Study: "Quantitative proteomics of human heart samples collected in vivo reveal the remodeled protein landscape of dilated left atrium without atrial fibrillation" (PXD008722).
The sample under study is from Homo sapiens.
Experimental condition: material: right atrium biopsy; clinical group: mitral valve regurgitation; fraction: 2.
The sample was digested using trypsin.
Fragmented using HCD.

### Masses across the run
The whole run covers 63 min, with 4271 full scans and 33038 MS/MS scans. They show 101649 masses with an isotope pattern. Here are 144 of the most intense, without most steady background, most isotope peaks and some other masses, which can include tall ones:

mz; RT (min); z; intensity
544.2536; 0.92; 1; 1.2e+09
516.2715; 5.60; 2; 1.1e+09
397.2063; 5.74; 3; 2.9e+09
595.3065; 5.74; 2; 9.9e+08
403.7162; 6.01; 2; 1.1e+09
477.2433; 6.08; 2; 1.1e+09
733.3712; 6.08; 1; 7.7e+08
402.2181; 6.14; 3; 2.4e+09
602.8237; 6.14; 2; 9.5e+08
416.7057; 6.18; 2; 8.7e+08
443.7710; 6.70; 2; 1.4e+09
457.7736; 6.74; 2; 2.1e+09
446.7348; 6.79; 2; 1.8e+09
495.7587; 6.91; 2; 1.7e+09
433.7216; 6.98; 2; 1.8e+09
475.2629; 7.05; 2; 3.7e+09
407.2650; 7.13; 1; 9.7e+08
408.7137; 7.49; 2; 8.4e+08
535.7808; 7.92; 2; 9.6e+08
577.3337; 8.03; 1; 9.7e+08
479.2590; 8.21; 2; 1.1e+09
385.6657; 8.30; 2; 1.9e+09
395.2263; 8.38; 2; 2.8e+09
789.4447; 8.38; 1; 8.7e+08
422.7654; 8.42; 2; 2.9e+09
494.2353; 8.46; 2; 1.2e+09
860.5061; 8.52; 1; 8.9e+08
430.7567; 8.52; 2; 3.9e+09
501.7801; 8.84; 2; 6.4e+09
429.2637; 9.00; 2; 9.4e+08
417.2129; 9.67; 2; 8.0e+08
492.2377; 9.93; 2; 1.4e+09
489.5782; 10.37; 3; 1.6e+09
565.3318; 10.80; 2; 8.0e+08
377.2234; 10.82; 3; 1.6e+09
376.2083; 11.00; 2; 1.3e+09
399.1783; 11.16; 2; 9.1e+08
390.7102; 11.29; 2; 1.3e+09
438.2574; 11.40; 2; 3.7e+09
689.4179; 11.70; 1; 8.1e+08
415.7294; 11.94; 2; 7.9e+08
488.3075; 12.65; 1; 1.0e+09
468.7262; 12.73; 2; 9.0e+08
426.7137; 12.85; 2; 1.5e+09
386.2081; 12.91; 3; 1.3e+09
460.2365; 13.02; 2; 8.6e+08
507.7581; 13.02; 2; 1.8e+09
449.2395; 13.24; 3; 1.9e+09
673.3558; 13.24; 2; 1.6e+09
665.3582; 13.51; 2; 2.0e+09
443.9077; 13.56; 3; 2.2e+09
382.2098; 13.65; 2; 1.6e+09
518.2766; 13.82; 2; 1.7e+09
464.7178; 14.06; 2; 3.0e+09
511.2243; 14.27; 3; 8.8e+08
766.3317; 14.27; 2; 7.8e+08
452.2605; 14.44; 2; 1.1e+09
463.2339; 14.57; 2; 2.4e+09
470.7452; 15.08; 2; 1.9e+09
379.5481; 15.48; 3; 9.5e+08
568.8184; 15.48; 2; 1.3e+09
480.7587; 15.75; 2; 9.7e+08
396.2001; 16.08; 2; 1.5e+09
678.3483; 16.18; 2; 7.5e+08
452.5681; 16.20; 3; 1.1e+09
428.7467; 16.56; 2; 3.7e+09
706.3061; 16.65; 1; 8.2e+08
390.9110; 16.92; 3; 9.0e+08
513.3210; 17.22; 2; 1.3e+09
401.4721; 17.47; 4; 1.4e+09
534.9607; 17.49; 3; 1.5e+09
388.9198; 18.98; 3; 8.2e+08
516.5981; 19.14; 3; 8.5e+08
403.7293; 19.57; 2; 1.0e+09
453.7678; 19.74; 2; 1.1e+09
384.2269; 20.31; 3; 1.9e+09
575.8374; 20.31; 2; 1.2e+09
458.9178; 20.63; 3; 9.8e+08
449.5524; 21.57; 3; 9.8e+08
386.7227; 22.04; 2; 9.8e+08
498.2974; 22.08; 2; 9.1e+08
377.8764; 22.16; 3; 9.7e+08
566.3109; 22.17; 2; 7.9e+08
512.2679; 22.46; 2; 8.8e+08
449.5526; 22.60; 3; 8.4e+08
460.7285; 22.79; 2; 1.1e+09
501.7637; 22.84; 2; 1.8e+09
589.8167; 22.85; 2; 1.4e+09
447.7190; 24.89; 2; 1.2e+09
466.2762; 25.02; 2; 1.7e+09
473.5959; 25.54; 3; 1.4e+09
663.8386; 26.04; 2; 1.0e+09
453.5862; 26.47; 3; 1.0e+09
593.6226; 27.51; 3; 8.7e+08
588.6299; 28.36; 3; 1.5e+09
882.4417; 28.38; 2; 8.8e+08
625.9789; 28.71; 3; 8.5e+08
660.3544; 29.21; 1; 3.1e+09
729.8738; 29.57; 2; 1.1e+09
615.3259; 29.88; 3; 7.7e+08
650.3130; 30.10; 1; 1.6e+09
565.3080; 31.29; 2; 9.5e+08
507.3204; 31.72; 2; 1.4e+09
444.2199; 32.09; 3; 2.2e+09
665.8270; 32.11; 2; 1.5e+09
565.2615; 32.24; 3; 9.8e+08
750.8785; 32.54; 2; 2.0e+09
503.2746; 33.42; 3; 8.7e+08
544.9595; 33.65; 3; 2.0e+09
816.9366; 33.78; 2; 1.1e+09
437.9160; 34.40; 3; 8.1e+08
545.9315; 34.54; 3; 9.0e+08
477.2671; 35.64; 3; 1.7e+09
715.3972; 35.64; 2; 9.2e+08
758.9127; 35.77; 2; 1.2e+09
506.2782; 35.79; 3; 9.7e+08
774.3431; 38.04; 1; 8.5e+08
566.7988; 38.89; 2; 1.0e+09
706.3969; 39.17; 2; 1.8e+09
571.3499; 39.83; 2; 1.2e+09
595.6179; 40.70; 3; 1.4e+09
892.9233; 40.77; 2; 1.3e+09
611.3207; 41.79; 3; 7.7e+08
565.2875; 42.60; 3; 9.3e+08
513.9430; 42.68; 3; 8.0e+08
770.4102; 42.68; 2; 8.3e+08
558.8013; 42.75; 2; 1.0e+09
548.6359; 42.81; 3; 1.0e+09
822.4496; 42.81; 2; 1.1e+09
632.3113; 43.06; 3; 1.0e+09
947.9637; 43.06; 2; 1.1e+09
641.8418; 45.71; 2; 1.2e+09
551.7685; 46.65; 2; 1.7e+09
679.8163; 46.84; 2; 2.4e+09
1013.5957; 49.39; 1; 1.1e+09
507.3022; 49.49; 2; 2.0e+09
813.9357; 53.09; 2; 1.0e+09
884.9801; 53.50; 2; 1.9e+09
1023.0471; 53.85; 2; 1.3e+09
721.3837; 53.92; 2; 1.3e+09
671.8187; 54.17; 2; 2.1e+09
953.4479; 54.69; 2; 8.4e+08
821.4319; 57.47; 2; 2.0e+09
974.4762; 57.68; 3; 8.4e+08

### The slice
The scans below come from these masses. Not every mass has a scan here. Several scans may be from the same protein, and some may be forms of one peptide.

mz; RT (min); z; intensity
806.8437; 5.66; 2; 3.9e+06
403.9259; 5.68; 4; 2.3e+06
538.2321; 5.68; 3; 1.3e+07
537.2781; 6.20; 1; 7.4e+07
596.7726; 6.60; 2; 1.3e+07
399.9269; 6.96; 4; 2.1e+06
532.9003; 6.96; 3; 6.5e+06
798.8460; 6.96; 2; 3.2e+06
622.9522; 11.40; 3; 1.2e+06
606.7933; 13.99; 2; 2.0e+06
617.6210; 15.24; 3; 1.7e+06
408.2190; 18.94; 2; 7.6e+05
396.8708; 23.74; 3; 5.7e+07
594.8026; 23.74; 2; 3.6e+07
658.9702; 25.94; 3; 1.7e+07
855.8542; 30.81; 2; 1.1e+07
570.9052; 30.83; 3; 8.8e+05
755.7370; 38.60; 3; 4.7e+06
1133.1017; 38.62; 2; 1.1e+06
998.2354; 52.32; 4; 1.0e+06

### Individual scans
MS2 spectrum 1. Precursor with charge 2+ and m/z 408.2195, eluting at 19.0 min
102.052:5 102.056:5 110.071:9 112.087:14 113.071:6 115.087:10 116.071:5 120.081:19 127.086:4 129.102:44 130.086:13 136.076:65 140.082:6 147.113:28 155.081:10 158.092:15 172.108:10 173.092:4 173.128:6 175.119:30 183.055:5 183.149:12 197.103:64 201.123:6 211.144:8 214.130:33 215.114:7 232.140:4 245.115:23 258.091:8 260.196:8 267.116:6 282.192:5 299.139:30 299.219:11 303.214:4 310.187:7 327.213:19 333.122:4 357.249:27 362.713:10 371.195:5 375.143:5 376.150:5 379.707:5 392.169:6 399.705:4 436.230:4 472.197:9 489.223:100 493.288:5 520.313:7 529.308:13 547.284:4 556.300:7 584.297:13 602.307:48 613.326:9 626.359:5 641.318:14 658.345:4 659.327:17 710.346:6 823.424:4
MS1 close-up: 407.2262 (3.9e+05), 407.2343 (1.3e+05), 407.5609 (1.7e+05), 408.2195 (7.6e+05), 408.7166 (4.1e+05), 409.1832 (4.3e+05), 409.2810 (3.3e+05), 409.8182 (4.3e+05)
Possible identities:
1. GRIPC[+57.0215]GR: 99%
Source protein: 2,4-dienoyl-CoA reductase [(3E)-enoyl-CoA-producing], mitochondrial (DECR1, Q16698)
Identified fragments:
489.223 y4
197.103 b2-NH3
602.307 y5
214.130 b2
175.119 y1
245.115 y4 2+
327.213 b3
158.092 y1-NH3
641.318 b6
112.087 imm(R-NH3)
584.297 b5
183.149 int(IP-CO)
299.219 a3
472.197 y4-NH3
613.326 a6
211.144 int(IP)
258.091 int(PC[+57.0215])
556.300 a5
310.187 b3-NH3
215.114 y2-NH3
392.169 y3
379.707 y6 2+
375.143 y3-NH3
371.195 y6-NH3 2+
232.140 y2
399.705 parent-NH3 2+

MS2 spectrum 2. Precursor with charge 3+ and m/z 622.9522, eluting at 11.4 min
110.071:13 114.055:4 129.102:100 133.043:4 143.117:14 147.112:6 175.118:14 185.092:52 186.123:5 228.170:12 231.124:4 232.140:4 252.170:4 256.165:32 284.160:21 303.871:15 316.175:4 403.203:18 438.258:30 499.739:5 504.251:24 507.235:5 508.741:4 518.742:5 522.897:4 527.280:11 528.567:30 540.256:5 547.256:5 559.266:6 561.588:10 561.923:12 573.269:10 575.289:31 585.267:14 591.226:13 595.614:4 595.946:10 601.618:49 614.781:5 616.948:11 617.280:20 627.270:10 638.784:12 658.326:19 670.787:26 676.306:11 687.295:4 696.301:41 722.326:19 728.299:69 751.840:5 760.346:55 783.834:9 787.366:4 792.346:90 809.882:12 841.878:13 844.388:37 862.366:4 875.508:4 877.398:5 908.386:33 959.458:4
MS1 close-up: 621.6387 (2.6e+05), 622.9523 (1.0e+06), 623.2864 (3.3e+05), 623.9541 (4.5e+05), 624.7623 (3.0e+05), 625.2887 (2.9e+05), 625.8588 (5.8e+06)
Possible identities:
1. [+42.0106]-AAVKDSC[+57.0215]GKGEM[+15.9949]ATGNGR: 99%
Source protein: Prefoldin subunit 3 (VBP1, P61758)
Identified fragments:
792.346 y15 2+
728.299 y14 2+
760.346 y15-CH4SO 2+
185.092 b2
601.618 parent-CH4SO 3+
696.301 y14-CH4SO 2+
844.388 y9-CH4SO
908.386 y9
256.165 a3
575.289 y6
528.567 y15 3+
670.787 y13 2+
504.251 y5
284.160 b3
617.280 parent-NH3 3+
722.326 y7
658.326 y7-CH4SO
403.203 y4
175.118 y1
585.267 y17 3+
841.878 y16 2+
809.882 y16-CH4SO 2+
561.923 y16 3+ M+1
228.170 int(VK)
638.784 y13-CH4SO 2+
616.948 parent-H2O 3+
527.280 b5
561.588 y16 3+
627.270 y12 2+
573.269 b11 2+
783.834 y15-NH3 2+
186.123 int(GK)
499.739 b10-H2O 2+
877.398 y17 2+
547.256 y11 2+
518.742 y10 2+
114.055 b1
959.458 b9
508.741 b10 2+
133.043 imm(C(cam))
232.140 y2
787.366 y8-CH4SO

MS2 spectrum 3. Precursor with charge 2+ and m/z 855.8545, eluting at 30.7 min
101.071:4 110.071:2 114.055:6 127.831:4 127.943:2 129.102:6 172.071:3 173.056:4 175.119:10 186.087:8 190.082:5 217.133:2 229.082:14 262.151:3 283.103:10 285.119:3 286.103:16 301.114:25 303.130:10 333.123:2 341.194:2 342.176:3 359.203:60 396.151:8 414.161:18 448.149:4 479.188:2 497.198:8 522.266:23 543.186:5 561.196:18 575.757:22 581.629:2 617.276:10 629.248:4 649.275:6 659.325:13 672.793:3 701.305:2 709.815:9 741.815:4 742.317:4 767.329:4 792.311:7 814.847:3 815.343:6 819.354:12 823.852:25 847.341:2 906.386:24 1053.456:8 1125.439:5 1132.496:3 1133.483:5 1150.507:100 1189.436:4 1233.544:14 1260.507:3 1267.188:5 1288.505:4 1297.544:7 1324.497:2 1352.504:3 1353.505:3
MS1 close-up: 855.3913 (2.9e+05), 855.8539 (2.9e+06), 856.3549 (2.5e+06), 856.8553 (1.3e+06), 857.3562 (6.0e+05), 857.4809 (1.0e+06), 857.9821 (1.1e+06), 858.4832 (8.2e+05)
Possible identities:
1. [+42.0106]-ADGQM[+15.9949]PFSC[+57.0215]HYPSR: 99%
Source protein: Heat shock protein beta-8 (HSPB8, Q9UJY1)
Identified fragments:
1150.507 y9
359.203 y3
301.114 int(DGQ)
823.852 parent-CH4SO 2+
906.386 y7
522.266 y4
575.757 y9 2+
561.196 b5
414.161 b4
286.103 b3
1233.544 y10-CH4SO
229.082 b2
659.325 y5
819.354 y6
617.276 y10-CH4SO 2+
175.119 y1
709.815 y12-CH4SO 2+
396.151 b4-H2O
1053.456 y8
186.087 int(GQ)
497.198 b5-CH4SO
792.311 int(PFSC[+57.0215]HY)
1297.544 y10
114.055 b1
649.275 y10 2+
1125.439 b10-CH4SO
1133.483 y9-NH3
543.186 b5-H2O
448.149 int(DGQM[+15.9949])
173.056 int(DG)
742.317 y12 2+ M+1
741.815 y12 2+
629.248 int(PFSC[+57.0215]H)
1288.505 b11-CH4SO
1189.436 b10
101.071 imm(Q)
262.151 y2
1132.496 y9-H2O
342.176 y3-NH3
1353.505 b11 M+1
1352.504 b11
333.123 int(GQM[+15.9949])
110.071 imm(H)
847.341 parent-NH3 2+
341.194 y3-H2O

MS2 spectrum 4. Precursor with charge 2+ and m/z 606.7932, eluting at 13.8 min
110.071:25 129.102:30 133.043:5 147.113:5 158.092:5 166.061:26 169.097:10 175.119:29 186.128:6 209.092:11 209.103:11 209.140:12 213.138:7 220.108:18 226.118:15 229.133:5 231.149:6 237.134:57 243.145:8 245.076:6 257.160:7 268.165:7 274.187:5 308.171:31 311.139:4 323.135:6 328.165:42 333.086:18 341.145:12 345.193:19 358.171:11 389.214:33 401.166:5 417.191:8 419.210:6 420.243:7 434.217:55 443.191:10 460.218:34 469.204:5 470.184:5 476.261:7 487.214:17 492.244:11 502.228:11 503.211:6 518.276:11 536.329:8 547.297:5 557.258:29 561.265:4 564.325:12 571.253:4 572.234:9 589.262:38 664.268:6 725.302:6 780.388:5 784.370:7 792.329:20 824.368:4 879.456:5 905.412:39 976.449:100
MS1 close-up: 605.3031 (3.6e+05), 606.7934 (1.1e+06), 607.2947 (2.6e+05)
Possible identities:
1. VHAIQC[+57.0215]DVRD: 99%
Source protein: 2,4-dienoyl-CoA reductase [(3E)-enoyl-CoA-producing], mitochondrial (DECR1, Q16698)
Identified fragments:
976.449 y8
237.134 b2
905.412 y7
389.214 y3
308.171 b3
557.258 y9 2+
110.071 imm(H)
792.329 y6
487.214 y4-NH3
209.140 a2
664.268 y5
133.043 imm(C(cam))
824.368 b7

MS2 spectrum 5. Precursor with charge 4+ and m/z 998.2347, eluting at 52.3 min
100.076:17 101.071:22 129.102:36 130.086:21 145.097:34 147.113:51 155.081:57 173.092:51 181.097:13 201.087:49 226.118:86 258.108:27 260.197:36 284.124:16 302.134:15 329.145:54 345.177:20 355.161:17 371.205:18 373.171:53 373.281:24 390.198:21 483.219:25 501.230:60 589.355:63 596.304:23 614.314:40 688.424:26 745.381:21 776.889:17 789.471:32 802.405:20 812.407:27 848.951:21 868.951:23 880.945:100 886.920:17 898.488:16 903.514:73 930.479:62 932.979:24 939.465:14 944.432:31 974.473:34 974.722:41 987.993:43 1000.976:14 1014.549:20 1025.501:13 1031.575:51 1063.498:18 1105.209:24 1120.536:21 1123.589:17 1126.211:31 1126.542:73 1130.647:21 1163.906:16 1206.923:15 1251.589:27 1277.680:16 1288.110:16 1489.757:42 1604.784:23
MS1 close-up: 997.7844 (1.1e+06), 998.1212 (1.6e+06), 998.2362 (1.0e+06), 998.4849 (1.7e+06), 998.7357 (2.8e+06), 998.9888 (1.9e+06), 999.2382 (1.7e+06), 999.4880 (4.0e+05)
Possible identities:
1. ATAEQISSQTGNKVHAIQC[+47.9847]DVRDPDM[+15.9949]VQNTVSELIK: 85%
2. something else: 15%
Source protein: 2,4-dienoyl-CoA reductase [(3E)-enoyl-CoA-producing], mitochondrial (DECR1, Q16698)
Identified fragments:
880.945 y15 2+
226.118 b3-H2O
1126.542 y30 3+ M+1
903.514 y8
589.355 y5
930.479 y16 2+
501.230 b5
155.081 b2-H2O
329.145 int(AEQ)
373.171 b4
173.092 b2
1031.575 y9
147.113 y1
201.087 int(AE)
987.993 y17 2+
1489.757 y13
614.314 b6
260.197 y2
129.102 y1-H2O
145.097 a2
789.471 y7
1126.211 y30 3+
812.407 b16 2+
258.108 int(EQ)
688.424 y6
483.219 b5-H2O
373.281 y3
932.979 b18 2+
868.951 b17 2+
596.304 b6-H2O
1604.784 y14
101.071 imm(Q)
1130.647 y10
130.086 y1-NH3
848.951 y15-CH4SO 2+
745.381 y13 2+
1014.549 y9-NH3
345.177 a4
371.205 int(DVR)
1063.498 y18 2+
355.161 b4-H2O
776.889 b15 2+
1163.906 y31 3+
284.124 int(TAE-H2O)
1288.110 y22 2+
1277.680 y11
302.134 int(TAE)
1025.501 y27 3+

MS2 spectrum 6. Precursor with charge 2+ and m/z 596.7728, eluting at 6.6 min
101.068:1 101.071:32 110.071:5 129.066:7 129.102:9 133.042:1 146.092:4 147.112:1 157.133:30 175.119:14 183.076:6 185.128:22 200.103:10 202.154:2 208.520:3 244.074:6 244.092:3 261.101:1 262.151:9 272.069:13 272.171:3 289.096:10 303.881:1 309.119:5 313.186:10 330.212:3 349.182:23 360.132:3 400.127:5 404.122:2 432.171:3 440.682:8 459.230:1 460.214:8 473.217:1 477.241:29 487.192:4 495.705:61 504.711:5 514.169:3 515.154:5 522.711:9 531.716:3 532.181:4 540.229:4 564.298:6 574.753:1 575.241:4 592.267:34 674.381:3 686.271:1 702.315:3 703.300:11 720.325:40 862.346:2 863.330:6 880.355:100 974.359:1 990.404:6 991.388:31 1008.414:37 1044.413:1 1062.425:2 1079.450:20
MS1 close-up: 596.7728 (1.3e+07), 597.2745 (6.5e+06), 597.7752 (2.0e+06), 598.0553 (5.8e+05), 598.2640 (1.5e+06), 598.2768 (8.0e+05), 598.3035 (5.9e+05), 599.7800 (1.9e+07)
Possible identities:
1. LAQC[+57.0215]QDQSSR: 99%
Source protein: Olfactomedin-like protein 3 (OLFML3, Q9NRN5)
Identified fragments:
880.355 y7
495.705 y8-H2O 2+
720.325 y6
1008.414 y8
592.267 y5
101.071 imm(Q)
991.388 y8-NH3
157.133 a2
477.241 y4
349.182 y3
185.128 b2
1079.450 y9
175.119 y1
703.300 y6-NH3
313.186 b3
289.096 int(QC[+57.0215])
200.103 int(AQ)
262.151 y2
460.214 y4-NH3
440.682 y7 2+
863.330 y7-NH3
990.404 y8-H2O
504.711 y8 2+
540.229 y9 2+
575.241 y5-NH3
532.181 int(QC[+57.0215]QD)
531.716 y9-NH3 2+
360.132 int(AQC[+57.0215])
432.171 y7-NH3 2+
702.315 y6-H2O
244.092 int(QD)
862.346 y7-H2O
404.122 int(C[+57.0215]QD)
1062.425 y9-NH3
459.230 y4-H2O
133.042 imm(C(cam))
473.217 b4
261.101 int(QC[+57.0215]-CO)

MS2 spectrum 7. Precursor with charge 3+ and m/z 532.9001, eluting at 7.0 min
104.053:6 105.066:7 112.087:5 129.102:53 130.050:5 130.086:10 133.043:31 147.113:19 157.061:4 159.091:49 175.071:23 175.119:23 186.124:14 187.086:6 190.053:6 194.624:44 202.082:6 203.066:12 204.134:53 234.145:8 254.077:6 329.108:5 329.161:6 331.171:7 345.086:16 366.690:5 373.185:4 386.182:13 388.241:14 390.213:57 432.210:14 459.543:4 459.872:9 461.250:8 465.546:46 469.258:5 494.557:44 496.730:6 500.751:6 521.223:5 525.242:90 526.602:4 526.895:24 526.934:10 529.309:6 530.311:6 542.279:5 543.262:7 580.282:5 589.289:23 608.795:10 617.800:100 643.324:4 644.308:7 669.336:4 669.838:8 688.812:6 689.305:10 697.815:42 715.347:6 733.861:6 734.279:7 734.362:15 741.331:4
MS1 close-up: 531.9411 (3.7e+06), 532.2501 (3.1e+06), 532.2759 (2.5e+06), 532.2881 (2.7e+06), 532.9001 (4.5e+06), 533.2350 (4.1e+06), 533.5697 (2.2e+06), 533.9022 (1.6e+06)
Possible identities:
1. DSC[+57.0215]GKGEMATGN[+0.9840]GRR: 99%
Source protein: Prefoldin subunit 3 (VBP1, P61758)
Identified fragments:
617.800 y12 2+
525.242 y10 2+
465.546 y13 3+
494.557 y14 3+
194.624 y3 2+
697.815 y13 2+
133.043 imm(C(cam))
526.895 parent-H2O 3+
175.071 a2
589.289 y11 2+
175.119 y1
345.086 b3-H2O
432.210 y8 2+
388.241 y3
186.124 int(GK)
203.066 b2
689.305 y13-NH3 2+
608.795 y12-H2O 2+
644.308 y6-NH3
734.279 b7
543.262 y5-NH3
331.171 y6 2+
104.053 imm(M)
496.730 y9 2+
715.347 y7-NH3
688.812 y13-H2O 2+
366.690 y7 2+
112.087 imm(R-NH3)
580.282 y11-H2O 2+
643.324 y6-H2O
741.331 y14 2+

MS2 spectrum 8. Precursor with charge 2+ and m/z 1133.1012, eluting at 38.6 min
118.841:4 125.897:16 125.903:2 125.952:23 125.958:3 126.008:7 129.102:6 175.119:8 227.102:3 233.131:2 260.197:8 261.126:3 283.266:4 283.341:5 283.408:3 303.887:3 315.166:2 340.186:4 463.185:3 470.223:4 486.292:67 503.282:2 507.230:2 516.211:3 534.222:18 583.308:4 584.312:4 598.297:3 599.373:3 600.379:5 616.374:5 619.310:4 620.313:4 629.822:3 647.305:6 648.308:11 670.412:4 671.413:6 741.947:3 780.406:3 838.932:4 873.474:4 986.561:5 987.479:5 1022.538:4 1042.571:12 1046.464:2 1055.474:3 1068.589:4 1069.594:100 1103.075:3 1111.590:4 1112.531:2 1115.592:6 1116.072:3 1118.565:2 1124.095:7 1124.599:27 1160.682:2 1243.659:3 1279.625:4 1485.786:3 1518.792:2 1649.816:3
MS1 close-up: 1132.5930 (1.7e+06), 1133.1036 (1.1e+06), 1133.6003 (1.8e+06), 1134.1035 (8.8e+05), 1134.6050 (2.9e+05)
Possible identities:
1. HRTQKEIEQEAAVELSQLR: 90%
Source protein: Cytochrome b-c1 complex subunit Rieske, mitochondrial (UQCRFS1, P47985)
Identified fragments:
1124.599 parent-NH3 2+
175.119 y1
1124.095 parent-H2O 2+
1115.592 y10
986.561 y9
616.374 y5
1022.538 b8
1279.625 b10
780.406 b6
1243.659 y11
1649.816 b14
1485.786 y13

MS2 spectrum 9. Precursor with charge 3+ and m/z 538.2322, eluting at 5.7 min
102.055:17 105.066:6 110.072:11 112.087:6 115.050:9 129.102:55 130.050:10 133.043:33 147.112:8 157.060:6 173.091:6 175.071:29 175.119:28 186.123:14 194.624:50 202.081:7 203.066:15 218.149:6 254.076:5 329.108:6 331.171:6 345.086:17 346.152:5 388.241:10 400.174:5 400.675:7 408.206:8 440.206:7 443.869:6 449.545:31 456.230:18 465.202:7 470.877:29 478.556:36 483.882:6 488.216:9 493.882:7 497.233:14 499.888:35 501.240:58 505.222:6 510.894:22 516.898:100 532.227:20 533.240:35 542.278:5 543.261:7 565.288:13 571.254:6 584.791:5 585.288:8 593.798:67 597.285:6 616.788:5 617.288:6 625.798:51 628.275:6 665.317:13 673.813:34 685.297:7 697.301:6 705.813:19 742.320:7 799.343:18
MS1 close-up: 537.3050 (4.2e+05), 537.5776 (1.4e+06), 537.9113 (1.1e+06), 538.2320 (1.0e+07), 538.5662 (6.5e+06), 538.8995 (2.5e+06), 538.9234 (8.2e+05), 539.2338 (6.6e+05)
Relative to scan 7, the neutral mass is about 16.00 Da heavier. Recurring here: that scan's b2, y1, y3, y3 2+ and y6 2+. Shifted by that mass, divided by the ion's charge: scan 7's y8 2+ to 440.206, y10 2+ to 533.240, y11 2+ to 597.285, y12 2+ to 625.798, y13 2+ to 705.813.
Possible identities:
1. DSC[+57.0215]GKGEM[+15.9949]ATGN[+0.9840]GRR: 99%
Source protein: Prefoldin subunit 3 (VBP1, P61758)
Identified fragments:
516.898 parent-CH4SO 3+
593.798 y12-CH4SO 2+
501.240 y10-CH4SO 2+
625.798 y12 2+
194.624 y3 2+
533.240 y10 2+
499.888 y14 3+
673.813 y13-CH4SO 2+
133.043 imm(C(cam))
175.071 a2
470.877 y13 3+
175.119 y1
532.227 parent-H2O 3+
705.813 y13 2+
345.086 b3-H2O
102.055 imm(E)
203.066 b2
565.288 y11-CH4SO 2+
388.241 y3
408.206 y8-CH4SO 2+
440.206 y8 2+
543.261 y5-NH3
697.301 y13-NH3 2+
597.285 y11 2+
617.288 y12-NH3 2+
331.171 y6 2+
112.087 imm(R-NH3)
616.788 y12-H2O 2+
346.152 int(C[+57.0215]GK)

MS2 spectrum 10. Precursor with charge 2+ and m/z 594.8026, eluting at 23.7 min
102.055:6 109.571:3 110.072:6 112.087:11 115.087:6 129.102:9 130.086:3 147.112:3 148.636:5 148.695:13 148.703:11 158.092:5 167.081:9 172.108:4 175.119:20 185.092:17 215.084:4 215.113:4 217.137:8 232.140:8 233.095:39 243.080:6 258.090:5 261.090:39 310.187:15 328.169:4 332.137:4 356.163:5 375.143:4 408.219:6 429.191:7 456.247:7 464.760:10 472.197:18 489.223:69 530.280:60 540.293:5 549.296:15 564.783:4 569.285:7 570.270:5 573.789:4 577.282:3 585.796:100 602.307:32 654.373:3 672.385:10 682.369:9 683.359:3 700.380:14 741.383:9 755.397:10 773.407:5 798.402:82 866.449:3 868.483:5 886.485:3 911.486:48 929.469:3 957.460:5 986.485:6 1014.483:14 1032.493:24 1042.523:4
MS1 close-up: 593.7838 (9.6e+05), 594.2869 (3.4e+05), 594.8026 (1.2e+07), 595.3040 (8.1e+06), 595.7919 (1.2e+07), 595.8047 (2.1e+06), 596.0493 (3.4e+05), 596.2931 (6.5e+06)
Against scan 1, the neutral mass is about 373.17 Da heavier. Recurring here: that scan's y1, y2, y4 and y5. Shifted by that mass: scan 1's b3 to 700.380 (b6 here), b5 to 957.460 (b8 here), b6 to 1014.483 (b9 here).
Possible identities:
1. EMIGRIPC[+57.0215]GR: 99%
Source protein: 2,4-dienoyl-CoA reductase [(3E)-enoyl-CoA-producing], mitochondrial (DECR1, Q16698)
Identified fragments:
585.796 parent-H2O 2+
798.402 y7-NH3
489.223 y4
530.280 y9 2+
911.486 y8-NH3
233.095 a2
261.090 b2
602.307 y5
175.119 y1
472.197 y4-NH3
700.380 b6
1014.483 b9
112.087 imm(R-NH3)
672.385 a6
464.760 y8 2+
741.383 y6-NH3
682.369 b6-H2O
232.140 y2
569.285 b5-H2O
456.247 y8-NH3 2+
986.485 a9
243.080 b2-H2O
102.055 a1
408.219 y7 2+
356.163 b3-H2O
158.092 y1-NH3
957.460 b8
570.270 b5-NH3
258.090 int(PC[+57.0215])
375.143 y3-NH3
215.113 y2-NH3
1042.523 y9-NH3
683.359 b6-NH3
929.469 a8

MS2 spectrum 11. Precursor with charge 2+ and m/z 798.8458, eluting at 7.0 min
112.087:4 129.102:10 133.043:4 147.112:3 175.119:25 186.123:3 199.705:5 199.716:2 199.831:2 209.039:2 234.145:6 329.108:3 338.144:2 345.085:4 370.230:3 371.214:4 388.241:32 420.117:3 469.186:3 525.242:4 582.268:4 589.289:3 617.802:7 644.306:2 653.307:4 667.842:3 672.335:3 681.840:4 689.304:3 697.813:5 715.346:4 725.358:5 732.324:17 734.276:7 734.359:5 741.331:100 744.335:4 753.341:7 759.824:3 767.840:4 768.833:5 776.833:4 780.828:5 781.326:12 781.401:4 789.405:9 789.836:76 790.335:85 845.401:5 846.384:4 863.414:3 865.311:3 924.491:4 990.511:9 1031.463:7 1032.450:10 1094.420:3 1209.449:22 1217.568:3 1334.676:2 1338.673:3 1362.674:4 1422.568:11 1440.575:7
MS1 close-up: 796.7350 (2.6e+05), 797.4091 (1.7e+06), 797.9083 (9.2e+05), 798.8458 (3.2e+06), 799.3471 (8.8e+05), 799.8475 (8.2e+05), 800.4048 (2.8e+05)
The same neutral mass as scan 7, in a different charge state and at about the same time. The peaks in common include that scan's b7, y1, y3, y10 2+, y11 2+, y12 2+, y13 2+ and y14 2+.
Possible identities:
1. DSC[+57.0215]GKGEMATGN[+0.9840]GRR: 99%
Source protein: Prefoldin subunit 3 (VBP1, P61758)
Identified fragments:
741.331 y14 2+
790.335 parent-NH3 2+
789.836 parent-H2O 2+
388.241 y3
175.119 y1
1209.449 b12
732.324 y14-H2O 2+
1422.568 b14
1032.450 y10-NH3
734.276 b7
617.802 y12 2+
1031.463 y10-H2O
697.813 y13 2+
845.401 y8-H2O
133.043 imm(C(cam))
371.214 y3-NH3
345.085 b3-H2O
715.346 y7-NH3
112.087 imm(R-NH3)
846.384 y8-NH3
525.242 y10 2+
863.414 y8
420.117 b4
186.123 int(GK)
1094.420 b11
865.311 b8
370.230 y3-H2O
689.304 y13-NH3 2+
589.289 y11 2+
1217.568 y12-NH3
644.306 y6-NH3

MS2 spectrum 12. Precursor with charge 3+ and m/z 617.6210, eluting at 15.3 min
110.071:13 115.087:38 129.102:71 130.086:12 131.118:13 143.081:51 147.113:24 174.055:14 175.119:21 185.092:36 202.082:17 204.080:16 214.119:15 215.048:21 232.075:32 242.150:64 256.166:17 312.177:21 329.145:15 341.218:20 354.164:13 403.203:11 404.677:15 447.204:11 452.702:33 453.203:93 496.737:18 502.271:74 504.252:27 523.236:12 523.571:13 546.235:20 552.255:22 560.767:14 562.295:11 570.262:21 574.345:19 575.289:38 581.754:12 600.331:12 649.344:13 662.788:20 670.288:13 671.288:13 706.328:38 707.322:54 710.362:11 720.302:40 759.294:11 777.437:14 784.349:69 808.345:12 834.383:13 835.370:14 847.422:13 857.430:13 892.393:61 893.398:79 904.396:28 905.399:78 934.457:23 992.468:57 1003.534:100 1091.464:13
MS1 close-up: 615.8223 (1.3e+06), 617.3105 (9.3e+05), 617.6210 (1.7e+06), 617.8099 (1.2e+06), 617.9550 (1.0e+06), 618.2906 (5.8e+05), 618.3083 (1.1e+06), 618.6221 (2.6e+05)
Against scan 2, this peptide measures about 15.99 Da lighter. Shared peaks include that scan's b2, y1, y4, y5 and y6. Moved by the same mass, divided by the ion's charge: that scan's y7 to 706.328, y9 to 892.393, y13 2+ to 662.788, y14 2+ to 720.302, y15 2+ to 784.349.
Possible identities:
1. [+42.0106]-AAVKDSC[+57.0215]GKGEMATGNGR: 99%
Source protein: Prefoldin subunit 3 (VBP1, P61758)
Identified fragments:
784.349 y15 2+
892.393 y9
720.302 y14 2+
706.328 y7
575.289 y6
185.092 b2
504.252 y5
175.119 y1
662.788 y13 2+
256.166 a3
835.370 y8
523.571 y15 3+ M+1
523.236 y15 3+
403.203 y4
Further peaks fit a co-eluting peptide: IQVWHEEHR [z=2] - b2 242.150, y2 312.177, b3 341.218, y4 570.262, y5 707.322, y6 893.398, y7 992.468

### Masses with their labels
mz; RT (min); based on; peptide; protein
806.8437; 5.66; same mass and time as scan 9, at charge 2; DSC[+57.0215]GKGEM[+15.9949]ATGN[+0.9840]GRR; VBP1
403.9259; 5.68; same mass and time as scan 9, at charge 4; DSC[+57.0215]GKGEM[+15.9949]ATGN[+0.9840]GRR; VBP1
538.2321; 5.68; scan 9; DSC[+57.0215]GKGEM[+15.9949]ATGN[+0.9840]GRR; VBP1
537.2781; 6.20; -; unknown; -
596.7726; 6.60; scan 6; LAQC[+57.0215]QDQSSR; OLFML3
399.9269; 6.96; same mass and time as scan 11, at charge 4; DSC[+57.0215]GKGEMATGN[+0.9840]GRR; VBP1
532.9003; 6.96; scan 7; DSC[+57.0215]GKGEMATGN[+0.9840]GRR; VBP1
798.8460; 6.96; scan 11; DSC[+57.0215]GKGEMATGN[+0.9840]GRR; VBP1
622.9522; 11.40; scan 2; [+42.0106]-AAVKDSC[+57.0215]GKGEM[+15.9949]ATGNGR; VBP1
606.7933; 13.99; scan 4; VHAIQC[+57.0215]DVRD; DECR1
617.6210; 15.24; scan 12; [+42.0106]-AAVKDSC[+57.0215]GKGEMATGNGR; VBP1
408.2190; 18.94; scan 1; GRIPC[+57.0215]GR; DECR1
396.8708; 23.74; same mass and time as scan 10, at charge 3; EMIGRIPC[+57.0215]GR; DECR1
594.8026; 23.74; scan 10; EMIGRIPC[+57.0215]GR; DECR1
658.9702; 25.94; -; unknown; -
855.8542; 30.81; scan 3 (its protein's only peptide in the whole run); [+42.0106]-ADGQM[+15.9949]PFSC[+57.0215]HYPSR; HSPB8 (rests on one peptide)
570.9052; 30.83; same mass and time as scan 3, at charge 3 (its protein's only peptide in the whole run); [+42.0106]-ADGQM[+15.9949]PFSC[+57.0215]HYPSR; HSPB8 (rests on one peptide)
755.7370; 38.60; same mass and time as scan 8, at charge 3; HRTQKEIEQEAAVELSQLR; UQCRFS1
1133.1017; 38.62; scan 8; HRTQKEIEQEAAVELSQLR; UQCRFS1
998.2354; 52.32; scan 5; ATAEQISSQTGNKVHAIQC[+47.9847]DVRDPDM[+15.9949]VQNTVSELIK; DECR1

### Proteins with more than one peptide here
- Scans 1, 4, 5 and 10: 4 peptides of 2,4-dienoyl-CoA reductase [(3E)-enoyl-CoA-producing], mitochondrial (DECR1, Q16698). These scans cover residues 98-133 and 261-270 of its 335 residues.
- Scans 2, 7, 9, 11 and 12: 2 peptides of Prefoldin subunit 3 (VBP1, P61758). These scans cover residues 2-20 of its 197 residues.